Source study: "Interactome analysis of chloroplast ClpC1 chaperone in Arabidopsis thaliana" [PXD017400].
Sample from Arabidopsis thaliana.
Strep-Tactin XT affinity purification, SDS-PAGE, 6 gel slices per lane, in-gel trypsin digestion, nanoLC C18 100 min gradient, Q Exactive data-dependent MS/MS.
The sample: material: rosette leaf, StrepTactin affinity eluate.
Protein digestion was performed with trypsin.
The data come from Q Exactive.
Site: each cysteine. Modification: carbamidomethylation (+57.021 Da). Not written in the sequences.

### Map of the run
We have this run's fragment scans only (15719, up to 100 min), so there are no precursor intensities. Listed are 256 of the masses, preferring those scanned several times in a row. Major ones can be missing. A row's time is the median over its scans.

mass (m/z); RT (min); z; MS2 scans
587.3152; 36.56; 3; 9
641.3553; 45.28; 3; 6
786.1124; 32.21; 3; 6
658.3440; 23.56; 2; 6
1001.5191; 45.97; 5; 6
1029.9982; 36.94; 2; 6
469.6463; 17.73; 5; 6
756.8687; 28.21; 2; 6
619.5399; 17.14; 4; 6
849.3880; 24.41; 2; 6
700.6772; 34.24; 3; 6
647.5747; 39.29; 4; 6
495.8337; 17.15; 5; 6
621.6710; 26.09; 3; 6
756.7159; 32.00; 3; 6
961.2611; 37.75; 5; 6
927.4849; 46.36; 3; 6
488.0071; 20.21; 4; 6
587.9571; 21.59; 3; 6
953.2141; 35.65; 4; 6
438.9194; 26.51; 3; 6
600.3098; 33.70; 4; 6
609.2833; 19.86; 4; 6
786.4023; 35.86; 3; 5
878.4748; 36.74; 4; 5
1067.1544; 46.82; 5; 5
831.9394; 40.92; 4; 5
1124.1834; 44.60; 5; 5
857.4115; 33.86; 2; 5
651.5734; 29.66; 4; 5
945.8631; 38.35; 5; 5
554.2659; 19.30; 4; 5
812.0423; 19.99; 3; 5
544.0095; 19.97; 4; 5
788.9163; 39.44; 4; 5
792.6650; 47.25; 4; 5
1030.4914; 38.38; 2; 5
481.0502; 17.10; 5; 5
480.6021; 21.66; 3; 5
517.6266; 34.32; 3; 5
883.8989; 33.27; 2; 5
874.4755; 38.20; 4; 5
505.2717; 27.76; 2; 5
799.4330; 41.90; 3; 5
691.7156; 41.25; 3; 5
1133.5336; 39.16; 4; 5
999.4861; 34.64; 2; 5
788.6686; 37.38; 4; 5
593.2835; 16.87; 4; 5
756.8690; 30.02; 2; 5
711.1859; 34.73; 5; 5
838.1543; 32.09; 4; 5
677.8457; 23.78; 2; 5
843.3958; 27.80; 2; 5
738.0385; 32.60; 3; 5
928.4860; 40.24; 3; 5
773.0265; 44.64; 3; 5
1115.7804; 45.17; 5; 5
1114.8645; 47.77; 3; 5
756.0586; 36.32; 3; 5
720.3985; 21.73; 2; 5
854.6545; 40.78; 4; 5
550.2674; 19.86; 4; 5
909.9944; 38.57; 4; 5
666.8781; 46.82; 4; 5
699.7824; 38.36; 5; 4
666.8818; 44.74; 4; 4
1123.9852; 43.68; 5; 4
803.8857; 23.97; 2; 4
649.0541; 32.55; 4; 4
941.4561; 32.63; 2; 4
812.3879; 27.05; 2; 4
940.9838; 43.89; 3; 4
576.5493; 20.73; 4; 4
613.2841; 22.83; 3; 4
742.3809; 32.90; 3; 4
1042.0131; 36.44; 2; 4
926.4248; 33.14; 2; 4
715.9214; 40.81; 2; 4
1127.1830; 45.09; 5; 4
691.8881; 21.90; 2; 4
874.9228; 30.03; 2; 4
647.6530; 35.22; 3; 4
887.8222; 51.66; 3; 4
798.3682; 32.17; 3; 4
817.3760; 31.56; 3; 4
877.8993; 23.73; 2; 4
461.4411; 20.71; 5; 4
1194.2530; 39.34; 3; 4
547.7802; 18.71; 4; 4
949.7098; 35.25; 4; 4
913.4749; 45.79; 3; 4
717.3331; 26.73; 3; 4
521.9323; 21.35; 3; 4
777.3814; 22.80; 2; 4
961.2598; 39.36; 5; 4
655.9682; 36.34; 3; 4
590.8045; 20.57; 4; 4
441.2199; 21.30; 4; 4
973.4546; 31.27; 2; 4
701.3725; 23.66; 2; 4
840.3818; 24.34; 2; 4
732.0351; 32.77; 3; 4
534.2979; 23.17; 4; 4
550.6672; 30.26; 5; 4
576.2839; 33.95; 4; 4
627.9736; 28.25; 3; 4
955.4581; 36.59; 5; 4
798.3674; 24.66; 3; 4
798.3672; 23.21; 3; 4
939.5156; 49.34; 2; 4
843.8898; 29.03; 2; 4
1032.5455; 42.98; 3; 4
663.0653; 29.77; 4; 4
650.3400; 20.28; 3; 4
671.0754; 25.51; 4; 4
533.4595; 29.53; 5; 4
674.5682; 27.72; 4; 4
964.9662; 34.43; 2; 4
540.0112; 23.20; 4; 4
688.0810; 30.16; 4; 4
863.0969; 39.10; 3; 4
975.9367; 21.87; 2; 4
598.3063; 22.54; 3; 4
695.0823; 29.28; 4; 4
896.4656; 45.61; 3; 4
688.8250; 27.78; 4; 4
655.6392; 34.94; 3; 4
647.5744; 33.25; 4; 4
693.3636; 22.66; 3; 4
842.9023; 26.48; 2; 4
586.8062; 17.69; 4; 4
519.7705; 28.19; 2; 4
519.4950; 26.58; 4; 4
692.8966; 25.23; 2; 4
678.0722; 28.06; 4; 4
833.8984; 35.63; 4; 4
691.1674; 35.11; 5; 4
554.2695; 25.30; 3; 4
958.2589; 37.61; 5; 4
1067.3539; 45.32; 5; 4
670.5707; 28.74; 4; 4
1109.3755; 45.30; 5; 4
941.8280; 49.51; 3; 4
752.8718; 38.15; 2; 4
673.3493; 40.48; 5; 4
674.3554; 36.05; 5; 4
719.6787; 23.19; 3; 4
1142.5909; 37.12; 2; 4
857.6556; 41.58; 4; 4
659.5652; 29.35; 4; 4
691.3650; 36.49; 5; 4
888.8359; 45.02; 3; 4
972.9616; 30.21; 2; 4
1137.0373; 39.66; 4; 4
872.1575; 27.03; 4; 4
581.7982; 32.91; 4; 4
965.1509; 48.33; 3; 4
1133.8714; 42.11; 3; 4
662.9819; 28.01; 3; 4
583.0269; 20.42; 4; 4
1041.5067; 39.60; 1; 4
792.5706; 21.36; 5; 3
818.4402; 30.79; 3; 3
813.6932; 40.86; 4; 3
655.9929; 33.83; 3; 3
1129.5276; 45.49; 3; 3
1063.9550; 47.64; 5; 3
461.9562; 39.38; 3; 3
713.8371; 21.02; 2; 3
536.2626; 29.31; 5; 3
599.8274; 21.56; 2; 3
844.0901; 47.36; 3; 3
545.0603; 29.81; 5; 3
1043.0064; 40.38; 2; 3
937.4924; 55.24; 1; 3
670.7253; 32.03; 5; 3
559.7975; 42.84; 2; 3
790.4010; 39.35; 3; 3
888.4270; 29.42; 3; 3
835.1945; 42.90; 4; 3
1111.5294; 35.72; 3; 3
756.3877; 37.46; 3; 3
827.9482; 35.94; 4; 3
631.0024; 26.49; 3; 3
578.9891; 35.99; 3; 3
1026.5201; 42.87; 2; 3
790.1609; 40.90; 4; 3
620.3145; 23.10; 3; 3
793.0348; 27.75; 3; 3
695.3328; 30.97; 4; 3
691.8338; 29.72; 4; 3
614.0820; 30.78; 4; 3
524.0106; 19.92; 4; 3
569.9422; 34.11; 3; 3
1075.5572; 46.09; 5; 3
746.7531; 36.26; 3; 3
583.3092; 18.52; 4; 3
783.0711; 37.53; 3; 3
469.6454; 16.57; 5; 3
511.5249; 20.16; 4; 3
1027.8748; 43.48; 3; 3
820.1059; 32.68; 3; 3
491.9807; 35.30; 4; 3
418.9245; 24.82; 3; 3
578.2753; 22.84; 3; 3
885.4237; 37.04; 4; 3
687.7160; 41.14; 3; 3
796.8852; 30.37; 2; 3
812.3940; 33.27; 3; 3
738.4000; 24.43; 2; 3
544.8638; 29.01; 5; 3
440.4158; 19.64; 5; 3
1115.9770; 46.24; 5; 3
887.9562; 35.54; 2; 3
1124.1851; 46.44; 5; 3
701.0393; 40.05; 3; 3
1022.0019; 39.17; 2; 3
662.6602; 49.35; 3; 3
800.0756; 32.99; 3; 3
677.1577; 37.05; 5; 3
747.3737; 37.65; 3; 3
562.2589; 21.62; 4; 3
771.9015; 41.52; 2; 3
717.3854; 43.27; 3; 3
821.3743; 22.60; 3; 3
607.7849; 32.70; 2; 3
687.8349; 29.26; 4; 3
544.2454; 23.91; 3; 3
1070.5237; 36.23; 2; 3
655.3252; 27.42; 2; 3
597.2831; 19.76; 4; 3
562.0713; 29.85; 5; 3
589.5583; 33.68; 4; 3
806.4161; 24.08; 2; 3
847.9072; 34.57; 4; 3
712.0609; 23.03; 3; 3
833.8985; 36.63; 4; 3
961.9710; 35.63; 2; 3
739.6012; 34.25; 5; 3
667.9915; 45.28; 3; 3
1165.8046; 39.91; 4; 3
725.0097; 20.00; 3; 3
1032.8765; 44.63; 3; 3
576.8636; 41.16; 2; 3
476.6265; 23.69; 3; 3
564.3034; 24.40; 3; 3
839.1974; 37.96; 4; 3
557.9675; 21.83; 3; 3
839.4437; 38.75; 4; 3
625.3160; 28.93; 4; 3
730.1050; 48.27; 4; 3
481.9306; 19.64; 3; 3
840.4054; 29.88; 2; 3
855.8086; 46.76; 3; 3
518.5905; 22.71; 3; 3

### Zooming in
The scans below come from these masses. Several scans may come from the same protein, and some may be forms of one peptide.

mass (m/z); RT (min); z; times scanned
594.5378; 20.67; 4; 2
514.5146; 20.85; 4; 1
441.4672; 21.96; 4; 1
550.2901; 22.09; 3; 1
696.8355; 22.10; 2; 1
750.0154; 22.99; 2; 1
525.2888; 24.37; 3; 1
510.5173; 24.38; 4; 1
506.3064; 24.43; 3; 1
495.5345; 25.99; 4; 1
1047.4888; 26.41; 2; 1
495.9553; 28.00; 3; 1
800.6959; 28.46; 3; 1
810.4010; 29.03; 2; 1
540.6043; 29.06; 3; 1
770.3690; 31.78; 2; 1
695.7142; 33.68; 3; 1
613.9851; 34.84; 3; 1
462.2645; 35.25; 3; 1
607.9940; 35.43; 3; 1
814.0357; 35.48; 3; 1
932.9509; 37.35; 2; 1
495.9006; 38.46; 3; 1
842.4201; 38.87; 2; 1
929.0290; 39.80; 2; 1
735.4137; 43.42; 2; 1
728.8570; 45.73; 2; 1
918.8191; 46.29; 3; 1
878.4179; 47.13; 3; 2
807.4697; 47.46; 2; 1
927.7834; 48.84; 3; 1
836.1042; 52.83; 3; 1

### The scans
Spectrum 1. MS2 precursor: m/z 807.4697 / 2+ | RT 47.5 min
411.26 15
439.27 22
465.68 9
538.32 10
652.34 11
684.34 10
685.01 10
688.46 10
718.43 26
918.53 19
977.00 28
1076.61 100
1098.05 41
Call: [-17.0265]-QTILVSATVPFSVIR (tentative)
From: DEAD-box ATP-dependent RNA helicase 47, mitochondrial (RH47, Q8W4E1), if the peptide is right
Peak assignments: {"718.43": "y6", "918.53": "y8", "1076.61": "y10", "538.32": "b5"}

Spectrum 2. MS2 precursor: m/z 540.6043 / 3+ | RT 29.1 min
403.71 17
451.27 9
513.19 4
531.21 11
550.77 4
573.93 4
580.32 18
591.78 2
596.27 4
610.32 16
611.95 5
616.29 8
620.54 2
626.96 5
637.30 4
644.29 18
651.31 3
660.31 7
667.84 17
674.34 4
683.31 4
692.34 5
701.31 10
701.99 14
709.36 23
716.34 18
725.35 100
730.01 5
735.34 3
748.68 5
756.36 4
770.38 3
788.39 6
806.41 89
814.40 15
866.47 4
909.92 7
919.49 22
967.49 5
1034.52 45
Call: GIDDGKDLPEEYLR (firm)
From: Brefeldin A-inhibited guanine nucleotide-exchange protein 3 (BIG3, Q9LPC5)
Peak assignments: {"451.27": "y3", "580.32": "y4", "709.36": "y5", "806.41": "y6", "403.71": "y6 2+", "919.49": "y7", "1034.52": "y8", "610.32": "y10 2+", "667.84": "y11 2+", "725.35": "y12 2+", "701.31": "b7", "814.40": "b8", "692.34": "y5-NH3", "788.39": "y6-H2O", "716.34": "y12-H2O 2+", "683.31": "b7-H2O"}

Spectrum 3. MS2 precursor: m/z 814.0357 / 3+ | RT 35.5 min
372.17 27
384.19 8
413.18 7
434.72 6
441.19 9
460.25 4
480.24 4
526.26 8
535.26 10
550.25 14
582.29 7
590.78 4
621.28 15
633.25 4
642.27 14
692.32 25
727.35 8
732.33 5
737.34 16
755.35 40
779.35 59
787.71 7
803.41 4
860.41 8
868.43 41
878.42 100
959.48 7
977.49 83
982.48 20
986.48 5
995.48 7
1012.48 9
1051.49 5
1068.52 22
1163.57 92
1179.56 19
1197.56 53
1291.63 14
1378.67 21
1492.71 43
Call: unassigned

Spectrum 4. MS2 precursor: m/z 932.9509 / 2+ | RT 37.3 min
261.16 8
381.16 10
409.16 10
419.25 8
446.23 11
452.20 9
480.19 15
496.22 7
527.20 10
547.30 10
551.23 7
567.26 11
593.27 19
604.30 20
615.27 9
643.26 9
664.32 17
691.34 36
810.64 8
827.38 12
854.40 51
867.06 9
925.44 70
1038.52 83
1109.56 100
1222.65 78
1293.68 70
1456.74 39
Call: YGGMYALALAYSGTANNK (firm)
From: 26S proteasome non-ATPase regulatory subunit 1 homolog A (RPN2A, O48844) (or a close relative)
Peak assignments: {"261.16": "y2", "446.23": "y4", "604.30": "y6", "691.34": "y7", "854.40": "y8", "925.44": "y9", "1038.52": "y10", "1109.56": "y11", "1222.65": "y12", "1293.68": "y13", "1456.74": "y14", "409.16": "b4", "643.26": "b6", "827.38": "b8", "381.16": "a4"}

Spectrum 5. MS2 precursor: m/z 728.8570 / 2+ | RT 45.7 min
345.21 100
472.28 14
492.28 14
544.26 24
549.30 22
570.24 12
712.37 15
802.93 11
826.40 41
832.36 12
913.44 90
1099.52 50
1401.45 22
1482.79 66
Call: [-17.0265]-QFVWSNYGFPTK (good)
From: Methionine S-methyltransferase (MMT1, Q9LTB2)
Peak assignments: {"492.28": "y4", "549.30": "y5", "712.37": "y6", "826.40": "y7", "913.44": "y8", "1099.52": "y9", "544.26": "b4"}

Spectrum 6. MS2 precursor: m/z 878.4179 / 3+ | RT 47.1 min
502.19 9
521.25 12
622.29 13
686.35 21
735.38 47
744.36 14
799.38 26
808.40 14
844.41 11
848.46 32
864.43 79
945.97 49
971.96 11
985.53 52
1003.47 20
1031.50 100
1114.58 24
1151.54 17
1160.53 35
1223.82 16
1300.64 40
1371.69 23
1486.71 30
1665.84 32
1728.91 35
Call: LAEEEGNYLQDAWEHILTCVSR (firm)
From: Brefeldin A-inhibited guanine nucleotide-exchange protein 3 (BIG3, Q9LPC5)
Peak assignments: {"521.25": "y4", "622.29": "y5", "735.38": "y6", "848.46": "y7", "985.53": "y8", "1114.58": "y9", "1300.64": "y10", "1371.69": "y11", "686.35": "y11 2+", "1486.71": "y12", "864.43": "y14 2+", "945.97": "y15 2+", "1031.50": "y17 2+", "1160.53": "y19 2+", "799.38": "y13-NH3 2+", "1151.54": "y19-H2O 2+", "502.19": "internal DAWE"}

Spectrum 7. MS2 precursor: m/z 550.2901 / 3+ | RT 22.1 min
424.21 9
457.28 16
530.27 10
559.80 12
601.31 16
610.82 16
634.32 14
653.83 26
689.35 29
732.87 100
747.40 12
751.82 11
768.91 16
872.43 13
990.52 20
Call: ALSASTGADKLSDGISR (good)
From: hypothetical protein (AT9943_LOCUS14718, A0A7G2EZS6)
Peak assignments: {"634.32": "y6", "747.40": "y7", "990.52": "y9", "559.80": "y11 2+", "653.83": "y13 2+", "689.35": "y14 2+", "732.87": "y15 2+", "601.31": "y12-H2O 2+"}

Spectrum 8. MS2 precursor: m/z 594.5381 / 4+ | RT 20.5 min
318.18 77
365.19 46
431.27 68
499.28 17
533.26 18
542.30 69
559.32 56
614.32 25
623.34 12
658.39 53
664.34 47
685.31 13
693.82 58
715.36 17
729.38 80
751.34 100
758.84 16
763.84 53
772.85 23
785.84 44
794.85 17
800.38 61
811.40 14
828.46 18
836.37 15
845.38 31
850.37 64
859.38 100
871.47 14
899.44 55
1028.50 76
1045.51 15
Call: KGELADGEVEKDDDSEVQIGNK (firm)
From: Brefeldin A-inhibited guanine nucleotide-exchange protein 3 (BIG3, Q9LPC5)
Peak assignments: {"318.18": "y3", "559.32": "y5", "658.39": "y6", "499.28": "b5", "614.32": "b6", "800.38": "b8", "899.44": "b9", "1028.50": "b10", "693.82": "b13 2+", "751.34": "b14 2+", "794.85": "b15 2+", "859.38": "b16 2+", "542.30": "y5-NH3", "685.31": "b13-NH3 2+", "785.84": "b15-H2O 2+", "850.37": "b16-H2O 2+"}

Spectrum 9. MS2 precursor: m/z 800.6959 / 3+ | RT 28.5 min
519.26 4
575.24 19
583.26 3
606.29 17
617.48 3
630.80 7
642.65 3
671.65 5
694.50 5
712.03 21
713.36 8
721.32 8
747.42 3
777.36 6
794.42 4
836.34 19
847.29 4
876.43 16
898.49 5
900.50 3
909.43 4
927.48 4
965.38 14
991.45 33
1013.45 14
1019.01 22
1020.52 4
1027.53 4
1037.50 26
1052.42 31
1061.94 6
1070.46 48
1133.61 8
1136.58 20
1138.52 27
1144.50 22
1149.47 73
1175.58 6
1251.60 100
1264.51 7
Call: IFDYVRQDVDPSEDDSTDQR (firm)
From: Brefeldin A-inhibited guanine nucleotide-exchange protein 3 (BIG3, Q9LPC5)
Peak assignments: {"606.29": "y5", "721.32": "y6", "836.34": "y7", "965.38": "y8", "1052.42": "y9", "1149.47": "y10", "575.24": "y10 2+", "1264.51": "y11", "1070.46": "y18 2+", "794.42": "b6", "1037.50": "b8", "519.26": "b8 2+", "1136.58": "b9", "1251.60": "b10", "1061.94": "y18-NH3 2+"}

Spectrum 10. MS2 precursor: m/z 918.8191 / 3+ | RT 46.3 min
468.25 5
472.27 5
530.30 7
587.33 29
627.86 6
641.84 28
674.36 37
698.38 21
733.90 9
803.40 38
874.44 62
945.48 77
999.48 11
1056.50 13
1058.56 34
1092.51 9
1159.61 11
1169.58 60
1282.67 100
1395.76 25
Call: LAEDGRIEDVALIAETLAAESGANVAR (firm)
From: Pentatricopeptide repeat-containing protein At5g02830, chloroplastic (At5g02830, Q8GYL7)
Peak assignments: {"530.30": "y5", "587.33": "y6", "674.36": "y7", "803.40": "y8", "874.44": "y9", "945.48": "y10", "1058.56": "y11", "1159.61": "y12", "999.48": "b9", "1169.58": "b11", "1282.67": "b12", "641.84": "b12 2+", "1395.76": "b13", "698.38": "b13 2+", "733.90": "b14 2+"}

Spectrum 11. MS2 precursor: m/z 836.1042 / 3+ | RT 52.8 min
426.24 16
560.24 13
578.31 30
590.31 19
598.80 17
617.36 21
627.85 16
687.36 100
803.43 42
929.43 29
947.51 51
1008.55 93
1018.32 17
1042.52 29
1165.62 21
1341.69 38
Call: SPGALYPNEIIADFAFLPFGGGPR (good)
From: Cytochrome P450 97B3, chloroplastic (CYP97B3, O23365)
Peak assignments: {"590.31": "y6", "687.36": "y7", "947.51": "y9", "1165.62": "y11", "426.24": "b5", "929.43": "b9", "1042.52": "b10"}

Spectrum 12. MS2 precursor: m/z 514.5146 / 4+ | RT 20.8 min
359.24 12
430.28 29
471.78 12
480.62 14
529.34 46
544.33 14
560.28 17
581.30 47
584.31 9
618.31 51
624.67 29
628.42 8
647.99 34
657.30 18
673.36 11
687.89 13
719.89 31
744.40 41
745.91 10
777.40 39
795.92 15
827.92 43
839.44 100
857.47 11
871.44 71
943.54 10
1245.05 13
Call: IAESTDGRPHEM[+15.9949]SVVAALR (firm)
From: Metal ion-binding protein (At3g62010, F4IX22)
Peak assignments: {"359.24": "y3", "430.28": "y4", "529.34": "y5", "628.42": "y6", "719.89": "y13 2+", "777.40": "y14 2+", "827.92": "y15 2+", "871.44": "y16 2+", "581.30": "y16 3+", "647.99": "y18 3+", "687.89": "y13-CH4SO 2+", "795.92": "y15-CH4SO 2+", "839.44": "y16-CH4SO 2+"}

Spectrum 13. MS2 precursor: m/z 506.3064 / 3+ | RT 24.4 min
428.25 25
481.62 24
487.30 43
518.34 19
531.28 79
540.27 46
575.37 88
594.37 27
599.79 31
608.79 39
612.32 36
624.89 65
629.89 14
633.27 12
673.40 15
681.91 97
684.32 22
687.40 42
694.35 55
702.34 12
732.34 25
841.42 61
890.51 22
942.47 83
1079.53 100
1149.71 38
Call: GPNVNAAVRPLPALK (good)
From: Protein argonaute 1 (AGO1, O04379)
Peak assignments: {"518.34": "y10 2+", "1149.71": "y11", "624.89": "y12 2+", "681.91": "y13 2+", "487.30": "y14 3+", "673.40": "y13-NH3 2+"}

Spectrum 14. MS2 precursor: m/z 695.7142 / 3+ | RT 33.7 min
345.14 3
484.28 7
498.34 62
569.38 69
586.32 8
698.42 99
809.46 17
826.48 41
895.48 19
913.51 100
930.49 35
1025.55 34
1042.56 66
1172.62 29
Call: SKLQELGSSLESQEAPLLR (good)
From: Brefeldin A-inhibited guanine nucleotide-exchange protein 3 (BIG3, Q9LPC5)
Peak assignments: {"498.34": "y4", "569.38": "y5", "698.42": "y6", "826.48": "y7", "913.51": "y8", "1042.56": "y9", "586.32": "b5", "930.49": "b9", "1172.62": "b11", "809.46": "y7-NH3", "1025.55": "b10-H2O", "345.14": "internal ESQ", "484.28": "internal LQEL"}

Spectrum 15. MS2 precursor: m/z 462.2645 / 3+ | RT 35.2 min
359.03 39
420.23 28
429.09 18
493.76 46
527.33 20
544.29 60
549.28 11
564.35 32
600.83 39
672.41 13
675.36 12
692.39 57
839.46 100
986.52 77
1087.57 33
Call: AILTFFQNFRK (firm)
From: ARM repeat superfamily protein (At5g06120, F4K2C1)
Peak assignments: {"692.39": "y5", "839.46": "y6", "420.23": "y6 2+", "986.52": "y7", "493.76": "y7 2+", "1087.57": "y8", "544.29": "y8 2+", "600.83": "y9 2+", "675.36": "y5-NH3"}

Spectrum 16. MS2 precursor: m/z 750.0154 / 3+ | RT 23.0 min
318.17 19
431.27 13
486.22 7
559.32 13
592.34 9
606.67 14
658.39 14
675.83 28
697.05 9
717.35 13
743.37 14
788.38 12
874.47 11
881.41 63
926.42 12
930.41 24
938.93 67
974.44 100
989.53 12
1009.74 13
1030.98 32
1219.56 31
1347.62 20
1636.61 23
Call: GELADGEVEKDDDSEVQIGNK picked at isotope +1 (firm)
From: Brefeldin A-inhibited guanine nucleotide-exchange protein 3 (BIG3, Q9LPC5)
Peak assignments: {"318.17": "y3", "431.27": "y4", "559.32": "y5", "658.39": "y6", "874.47": "y8", "1219.56": "y11", "1347.62": "y12", "788.38": "y14 2+", "881.41": "y16 2+", "938.93": "y17 2+", "974.44": "y18 2+", "1030.98": "y19 2+", "486.22": "b5", "930.41": "y17-NH3 2+"}

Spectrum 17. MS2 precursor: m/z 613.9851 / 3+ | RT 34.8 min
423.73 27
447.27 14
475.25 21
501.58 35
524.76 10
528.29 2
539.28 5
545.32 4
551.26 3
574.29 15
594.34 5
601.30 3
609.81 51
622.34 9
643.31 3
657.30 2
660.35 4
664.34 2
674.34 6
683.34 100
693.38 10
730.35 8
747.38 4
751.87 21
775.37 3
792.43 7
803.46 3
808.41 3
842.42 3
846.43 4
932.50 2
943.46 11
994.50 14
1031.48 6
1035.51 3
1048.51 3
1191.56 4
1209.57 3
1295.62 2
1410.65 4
Call: [-17.0265]-QLLHFAVSDVSDDVRR (firm)
From: 26S proteasome non-ATPase regulatory subunit 1 homolog A (RPN2A, O48844) (or a close relative)
Peak assignments: {"545.32": "y4", "660.35": "y5", "747.38": "y6", "846.43": "y7", "423.73": "y7 2+", "1048.51": "y9", "524.76": "y9 2+", "574.29": "y10 2+", "609.81": "y11 2+", "683.34": "y12 2+", "751.87": "y13 2+", "501.58": "y13 3+", "808.41": "y14 2+", "539.28": "y14 3+", "622.34": "b5", "693.38": "b6", "792.43": "b7", "994.50": "b9", "1295.62": "b12", "1410.65": "b13", "528.29": "y4-NH3", "643.31": "y5-NH3", "730.35": "y6-NH3", "943.46": "y8-H2O", "1031.48": "y9-NH3", "601.30": "y11-NH3 2+", "674.34": "y12-H2O 2+", "594.34": "a5"}

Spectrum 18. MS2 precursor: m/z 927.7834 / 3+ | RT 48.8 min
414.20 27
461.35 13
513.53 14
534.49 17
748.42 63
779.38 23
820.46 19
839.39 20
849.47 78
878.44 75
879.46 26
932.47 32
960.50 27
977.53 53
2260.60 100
Call: DGQIFDLWENVDADSVQTPLEVYK (tentative)
From: Metal ion-binding protein (At3g62010, F4IX22), if the peptide is right
Peak assignments: {"748.42": "y6", "849.47": "y7", "977.53": "y8", "414.20": "b4", "960.50": "y8-NH3"}

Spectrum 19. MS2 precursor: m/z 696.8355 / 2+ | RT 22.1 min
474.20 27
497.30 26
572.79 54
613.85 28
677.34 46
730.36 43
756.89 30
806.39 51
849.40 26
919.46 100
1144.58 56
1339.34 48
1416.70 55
Call: M[+15.9949]TPQIEGAPNYR (good)
From: Metal ion-binding protein (At3g62010, F4IX22)
Peak assignments: {"677.34": "y6", "806.39": "y7", "919.46": "y8", "1144.58": "y10", "572.79": "y10 2+", "474.20": "b4"}

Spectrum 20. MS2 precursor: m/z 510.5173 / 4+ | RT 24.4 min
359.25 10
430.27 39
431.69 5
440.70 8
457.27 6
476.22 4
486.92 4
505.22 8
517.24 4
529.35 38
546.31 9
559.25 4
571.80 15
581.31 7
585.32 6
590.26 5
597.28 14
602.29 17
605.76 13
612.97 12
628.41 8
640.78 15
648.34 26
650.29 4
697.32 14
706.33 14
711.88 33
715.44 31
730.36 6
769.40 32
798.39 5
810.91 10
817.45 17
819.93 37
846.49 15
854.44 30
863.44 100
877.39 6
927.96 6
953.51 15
Compared with scan 12, the neutral mass is about 15.99 Da lighter. Recurring here: scan 12's y4, y5 and y6. Moved by the same mass, divided by the ion's charge: scan 12's y13 2+ to 711.88, y14 2+ to 769.40, y15 2+ to 819.93, y16 2+ to 863.44.
Call: IAESTDGRPHEMSVVAALR (firm)
From: Metal ion-binding protein (At3g62010, F4IX22)
Peak assignments: {"430.27": "y4", "529.35": "y5", "628.41": "y6", "715.44": "y7", "846.49": "y8", "711.88": "y13 2+", "769.40": "y14 2+", "819.93": "y15 2+", "863.44": "y16 2+", "927.96": "y17 2+", "597.28": "b11 2+", "706.33": "b13 2+", "810.91": "y15-H2O 2+", "854.44": "y16-H2O 2+", "697.32": "b13-H2O 2+"}

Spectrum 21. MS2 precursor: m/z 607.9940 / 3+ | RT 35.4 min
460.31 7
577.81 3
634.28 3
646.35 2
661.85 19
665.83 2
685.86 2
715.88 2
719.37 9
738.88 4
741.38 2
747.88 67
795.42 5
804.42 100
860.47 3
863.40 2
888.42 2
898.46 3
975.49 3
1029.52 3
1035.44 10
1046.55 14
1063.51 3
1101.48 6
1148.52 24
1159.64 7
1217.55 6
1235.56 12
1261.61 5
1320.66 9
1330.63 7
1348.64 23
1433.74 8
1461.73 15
Call: TLIGDYLGEREDLSLK (firm)
From: Brefeldin A-inhibited guanine nucleotide-exchange protein 3 (BIG3, Q9LPC5)
Peak assignments: {"460.31": "y4", "1046.55": "y9", "1159.64": "y10", "661.85": "y11 2+", "719.37": "y12 2+", "747.88": "y13 2+", "804.42": "y14 2+", "1029.52": "y9-NH3", "738.88": "y13-H2O 2+", "795.42": "y14-H2O 2+"}

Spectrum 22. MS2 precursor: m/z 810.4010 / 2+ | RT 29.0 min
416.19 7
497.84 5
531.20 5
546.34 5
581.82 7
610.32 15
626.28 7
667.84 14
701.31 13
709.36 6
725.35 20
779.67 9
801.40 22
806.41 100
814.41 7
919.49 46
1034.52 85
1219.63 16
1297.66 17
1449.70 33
Same neutral mass as scan 2, at another charge and at about the same time. Shared peaks include scan 2's b8, y5, y6, y7, y8, y10 2+, y11 2+ and y12 2+.
Call: GIDDGKDLPEEYLR (firm)
From: Brefeldin A-inhibited guanine nucleotide-exchange protein 3 (BIG3, Q9LPC5)
Peak assignments: {"709.36": "y5", "806.41": "y6", "919.49": "y7", "1034.52": "y8", "581.82": "y9 2+", "1219.63": "y10", "610.32": "y10 2+", "667.84": "y11 2+", "1449.70": "y12", "725.35": "y12 2+", "701.31": "b7", "814.41": "b8", "801.40": "prec-H2O 2+"}

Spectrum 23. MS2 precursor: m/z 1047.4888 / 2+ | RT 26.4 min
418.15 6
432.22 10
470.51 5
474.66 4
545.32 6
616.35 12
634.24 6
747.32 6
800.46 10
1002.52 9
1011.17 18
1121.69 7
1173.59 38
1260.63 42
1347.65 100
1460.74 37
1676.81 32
Call: SDSQSELSSGNSDALAIEQR (good)
From: Brefeldin A-inhibited guanine nucleotide-exchange protein 3 (BIG3, Q9LPC5)
Peak assignments: {"432.22": "y3", "616.35": "y5", "800.46": "y7", "1002.52": "y9", "1173.59": "y11", "1260.63": "y12", "1347.65": "y13", "1460.74": "y14", "1676.81": "y16", "418.15": "b4", "634.24": "b6", "747.32": "b7"}

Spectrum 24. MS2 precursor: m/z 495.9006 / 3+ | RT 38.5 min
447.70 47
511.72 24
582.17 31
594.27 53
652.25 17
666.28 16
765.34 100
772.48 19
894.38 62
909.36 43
Call: no peptide assigned

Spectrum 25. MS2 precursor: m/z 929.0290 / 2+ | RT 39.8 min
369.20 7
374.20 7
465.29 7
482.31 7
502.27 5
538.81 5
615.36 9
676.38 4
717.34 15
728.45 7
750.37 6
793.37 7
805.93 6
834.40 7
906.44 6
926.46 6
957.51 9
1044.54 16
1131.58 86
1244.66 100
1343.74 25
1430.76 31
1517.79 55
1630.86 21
Call: LILSSVLSSNDLLQAQR (firm)
From: COP9 signalosome complex subunit 4 (CSN4, Q8L5U0)
Peak assignments: {"502.27": "y4", "615.36": "y5", "728.45": "y6", "957.51": "y8", "1044.54": "y9", "1131.58": "y10", "1244.66": "y11", "1343.74": "y12", "1430.76": "y13", "1517.79": "y14", "1630.86": "y15"}

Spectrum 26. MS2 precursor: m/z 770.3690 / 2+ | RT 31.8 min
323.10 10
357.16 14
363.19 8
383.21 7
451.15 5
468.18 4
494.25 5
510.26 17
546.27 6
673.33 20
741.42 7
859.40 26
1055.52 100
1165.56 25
Call: NNQQPVWYFTDK (good)
From: Beta-adaptin-like protein B (BETAB-AD, Q9SUS3)
Peak assignments: {"363.19": "y3", "510.26": "y4", "673.33": "y5", "859.40": "y6", "1055.52": "y8", "1165.56": "y9-H2O", "468.18": "b4-NH3", "383.21": "internal PVW", "546.27": "internal PVWY"}

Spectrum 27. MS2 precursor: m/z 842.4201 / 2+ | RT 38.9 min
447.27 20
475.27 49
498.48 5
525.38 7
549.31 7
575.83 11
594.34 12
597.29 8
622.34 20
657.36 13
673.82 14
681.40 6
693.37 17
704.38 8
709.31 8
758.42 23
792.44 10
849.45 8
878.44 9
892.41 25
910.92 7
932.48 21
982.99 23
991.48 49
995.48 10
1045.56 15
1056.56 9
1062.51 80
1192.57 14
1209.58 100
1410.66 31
Relative to scan 17, this peptide measures about 156.11 Da lighter. Shared peaks include scan 17's b5, b6, b7 and b13. Shifted by that mass, divided by the ion's charge: that scan's y9 to 892.41 (y8 here), y13 2+ to 673.82 (y12 2+ here).
Call: [-17.0265]-QLLHFAVSDVSDDVR (good)
From: 26S proteasome non-ATPase regulatory subunit 1 homolog A (RPN2A, O48844) (or a close relative)
Peak assignments: {"892.41": "y8", "991.48": "y9", "1062.51": "y10", "1209.58": "y11", "673.82": "y12 2+", "475.27": "b4", "622.34": "b5", "693.37": "b6", "792.44": "b7", "1410.66": "b13", "1192.57": "y11-NH3", "447.27": "a4", "594.34": "a5"}

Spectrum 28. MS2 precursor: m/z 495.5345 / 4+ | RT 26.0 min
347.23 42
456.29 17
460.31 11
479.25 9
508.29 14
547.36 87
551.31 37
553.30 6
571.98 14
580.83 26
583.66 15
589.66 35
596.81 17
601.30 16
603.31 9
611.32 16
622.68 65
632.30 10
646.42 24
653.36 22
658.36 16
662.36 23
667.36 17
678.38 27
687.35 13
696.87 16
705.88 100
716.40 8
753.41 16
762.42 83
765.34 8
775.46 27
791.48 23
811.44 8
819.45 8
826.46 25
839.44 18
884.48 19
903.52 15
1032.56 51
Call: IVDKLSYKEQEVSLLSK (firm)
From: N-terminal acetyltransferase A complex auxiliary subunit NAA15 (NAA15, Q8VZM1)
Peak assignments: {"347.23": "y3", "460.31": "y4", "646.42": "y6", "775.46": "y7", "903.52": "y8", "1032.56": "y9", "580.83": "y10 2+", "662.36": "y11 2+", "705.88": "y12 2+", "762.42": "y13 2+", "826.46": "y14 2+", "551.31": "y14 3+", "589.66": "y15 3+", "622.68": "y16 3+", "456.29": "b4", "819.45": "b7", "667.36": "b11 2+", "653.36": "y11-H2O 2+", "696.87": "y12-H2O 2+", "753.41": "y13-H2O 2+"}

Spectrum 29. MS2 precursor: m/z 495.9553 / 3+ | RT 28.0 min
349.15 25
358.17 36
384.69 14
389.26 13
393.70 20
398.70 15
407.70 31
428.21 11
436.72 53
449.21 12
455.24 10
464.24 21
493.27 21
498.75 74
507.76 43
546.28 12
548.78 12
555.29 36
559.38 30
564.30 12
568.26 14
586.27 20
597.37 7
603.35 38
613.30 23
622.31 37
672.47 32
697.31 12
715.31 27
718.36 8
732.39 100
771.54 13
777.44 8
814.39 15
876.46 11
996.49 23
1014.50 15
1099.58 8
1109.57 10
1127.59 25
Call: EYRHEVLSLLVK (firm)
From: 26S proteasome non-ATPase regulatory subunit 1 homolog A (RPN2A, O48844)
Peak assignments: {"559.38": "y5", "672.47": "y6", "771.54": "y7", "597.37": "y10 2+", "449.21": "b3", "586.27": "b4", "715.31": "b5", "814.39": "b6", "407.70": "b6 2+", "464.24": "b7 2+", "1014.50": "b8", "507.76": "b8 2+", "1127.59": "b9", "564.30": "b9 2+", "568.26": "b4-H2O", "697.31": "b5-H2O", "398.70": "b6-H2O 2+", "455.24": "b7-H2O 2+", "996.49": "b8-H2O", "498.75": "b8-H2O 2+", "1109.57": "b9-H2O", "555.29": "b9-H2O 2+", "1099.58": "a9"}

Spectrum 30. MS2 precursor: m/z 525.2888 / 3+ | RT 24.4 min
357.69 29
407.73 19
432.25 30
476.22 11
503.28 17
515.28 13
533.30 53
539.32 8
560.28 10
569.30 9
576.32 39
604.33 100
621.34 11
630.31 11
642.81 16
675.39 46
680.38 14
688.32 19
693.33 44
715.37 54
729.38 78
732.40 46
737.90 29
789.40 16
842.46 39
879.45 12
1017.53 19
Call: VDTKIDGIQATGLDK (firm)
From: Protein REDUCED CHLOROPLAST COVERAGE 1 (REC1, F4HS99)
Peak assignments: {"432.25": "y4", "533.30": "y5", "604.33": "y6", "732.40": "y7", "1017.53": "y10", "680.38": "y13 2+", "737.90": "y14 2+", "729.38": "b7", "842.46": "b8", "515.28": "y5-H2O", "715.37": "y7-NH3", "357.69": "y7-H2O 2+", "621.34": "y12-NH3 2+", "539.32": "b5-H2O"}

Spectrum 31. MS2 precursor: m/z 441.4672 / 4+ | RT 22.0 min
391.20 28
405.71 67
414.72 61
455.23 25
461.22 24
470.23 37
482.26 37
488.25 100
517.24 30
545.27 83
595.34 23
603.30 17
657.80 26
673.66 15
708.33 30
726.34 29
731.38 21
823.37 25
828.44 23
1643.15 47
Call: TLPHFTKDDYGPESR (firm)
From: DNA-directed RNA polymerase II subunit RPB1 (NRPB1, P18616)
Peak assignments: {"391.20": "y3", "488.25": "y4", "545.27": "y5", "708.33": "y6", "823.37": "y7", "657.80": "y11 2+", "726.34": "y12 2+", "470.23": "y4-H2O"}

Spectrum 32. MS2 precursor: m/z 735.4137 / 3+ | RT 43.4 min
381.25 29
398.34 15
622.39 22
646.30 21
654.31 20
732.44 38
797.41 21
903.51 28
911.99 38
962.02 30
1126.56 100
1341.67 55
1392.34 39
Call: APLVVAAIQTLGNM[+15.9949]GESLFKK picked at isotope +1 (tentative)
From: Brefeldin A-inhibited guanine nucleotide-exchange protein 3 (BIG3, Q9LPC5), if the peptide is right
Peak assignments: {"1126.56": "y10", "911.99": "y17 2+", "381.25": "b4", "622.39": "b7"}

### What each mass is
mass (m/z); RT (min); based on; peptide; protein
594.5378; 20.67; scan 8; KGELADGEVEKDDDSEVQIGNK; BIG3
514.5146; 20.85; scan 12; IAESTDGRPHEM[+15.9949]SVVAALR; Metal ion-binding protein (F4IX22)
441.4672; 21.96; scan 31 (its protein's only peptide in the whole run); TLPHFTKDDYGPESR; NRPB1 (rests on one peptide)
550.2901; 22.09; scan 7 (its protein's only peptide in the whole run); ALSASTGADKLSDGISR; hypothetical protein (A0A7G2EZS6) (rests on one peptide)
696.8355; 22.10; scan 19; M[+15.9949]TPQIEGAPNYR; Metal ion-binding protein (F4IX22)
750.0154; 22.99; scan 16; GELADGEVEKDDDSEVQIGNK picked at isotope +1; BIG3
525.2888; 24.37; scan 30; VDTKIDGIQATGLDK; REC1
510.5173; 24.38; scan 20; IAESTDGRPHEMSVVAALR; Metal ion-binding protein (F4IX22)
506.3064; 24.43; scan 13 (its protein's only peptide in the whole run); GPNVNAAVRPLPALK; AGO1 (rests on one peptide)
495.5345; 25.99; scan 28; IVDKLSYKEQEVSLLSK; NAA15
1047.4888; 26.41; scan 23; SDSQSELSSGNSDALAIEQR; BIG3
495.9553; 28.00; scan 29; EYRHEVLSLLVK; RPN2A
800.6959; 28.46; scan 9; IFDYVRQDVDPSEDDSTDQR; BIG3
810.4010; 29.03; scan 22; GIDDGKDLPEEYLR; BIG3
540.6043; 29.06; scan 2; GIDDGKDLPEEYLR; BIG3
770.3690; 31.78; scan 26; NNQQPVWYFTDK; BETAB-AD
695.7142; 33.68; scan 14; SKLQELGSSLESQEAPLLR; BIG3
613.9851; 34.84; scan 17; [-17.0265]-QLLHFAVSDVSDDVRR; RPN2A (or a close relative)
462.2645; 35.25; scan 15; AILTFFQNFRK; ARM repeat superfamily protein (F4K2C1)
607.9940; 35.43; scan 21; TLIGDYLGEREDLSLK; BIG3
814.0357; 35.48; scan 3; unknown; -
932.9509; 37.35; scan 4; YGGMYALALAYSGTANNK; RPN2A (or a close relative)
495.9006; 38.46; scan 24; unknown; -
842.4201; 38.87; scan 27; [-17.0265]-QLLHFAVSDVSDDVR; RPN2A (or a close relative)
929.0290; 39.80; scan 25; LILSSVLSSNDLLQAQR; CSN4
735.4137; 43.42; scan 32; APLVVAAIQTLGNM[+15.9949]GESLFKK picked at isotope +1 (uncertain); BIG3, if the peptide is right
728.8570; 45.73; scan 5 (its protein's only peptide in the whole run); [-17.0265]-QFVWSNYGFPTK; MMT1 (rests on one peptide)
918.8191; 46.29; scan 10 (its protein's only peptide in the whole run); LAEDGRIEDVALIAETLAAESGANVAR; At5g02830 (rests on one peptide)
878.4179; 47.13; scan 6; LAEEEGNYLQDAWEHILTCVSR; BIG3
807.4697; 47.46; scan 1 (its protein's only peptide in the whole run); [-17.0265]-QTILVSATVPFSVIR (uncertain); RH47, if the peptide is right (rests on one peptide)
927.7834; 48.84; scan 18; DGQIFDLWENVDADSVQTPLEVYK (uncertain); Metal ion-binding protein (F4IX22), if the peptide is right
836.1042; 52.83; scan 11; SPGALYPNEIIADFAFLPFGGGPR; CYP97B3

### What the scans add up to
- Scans 2, 6, 8, 9, 14, 16, 21, 22 and 23: 8 peptides of Brefeldin A-inhibited guanine nucleotide-exchange protein 3 (BIG3, Q9LPC5). These scans cover residues 314-335, 586-605, 656-671, 766-779, 948-969, 1384-1403 and 1596-1614 of its 1750 residues. Scan 32 may belong here too.
- Scans 4, 17, 27 and 29: 4 peptides of 26S proteasome non-ATPase regulatory subunit 1 homolog A (RPN2A, O48844). These scans cover residues 196-207, 590-607 and 611-626 of its 1004 residues. 3 of the peptides could also come from a close relative.
- Scans 12, 19 and 20: 2 peptides of Metal ion-binding protein (At3g62010, F4IX22). These scans cover residues 38-49 and 418-436 of its 1254 residues. Scan 18 may belong here too.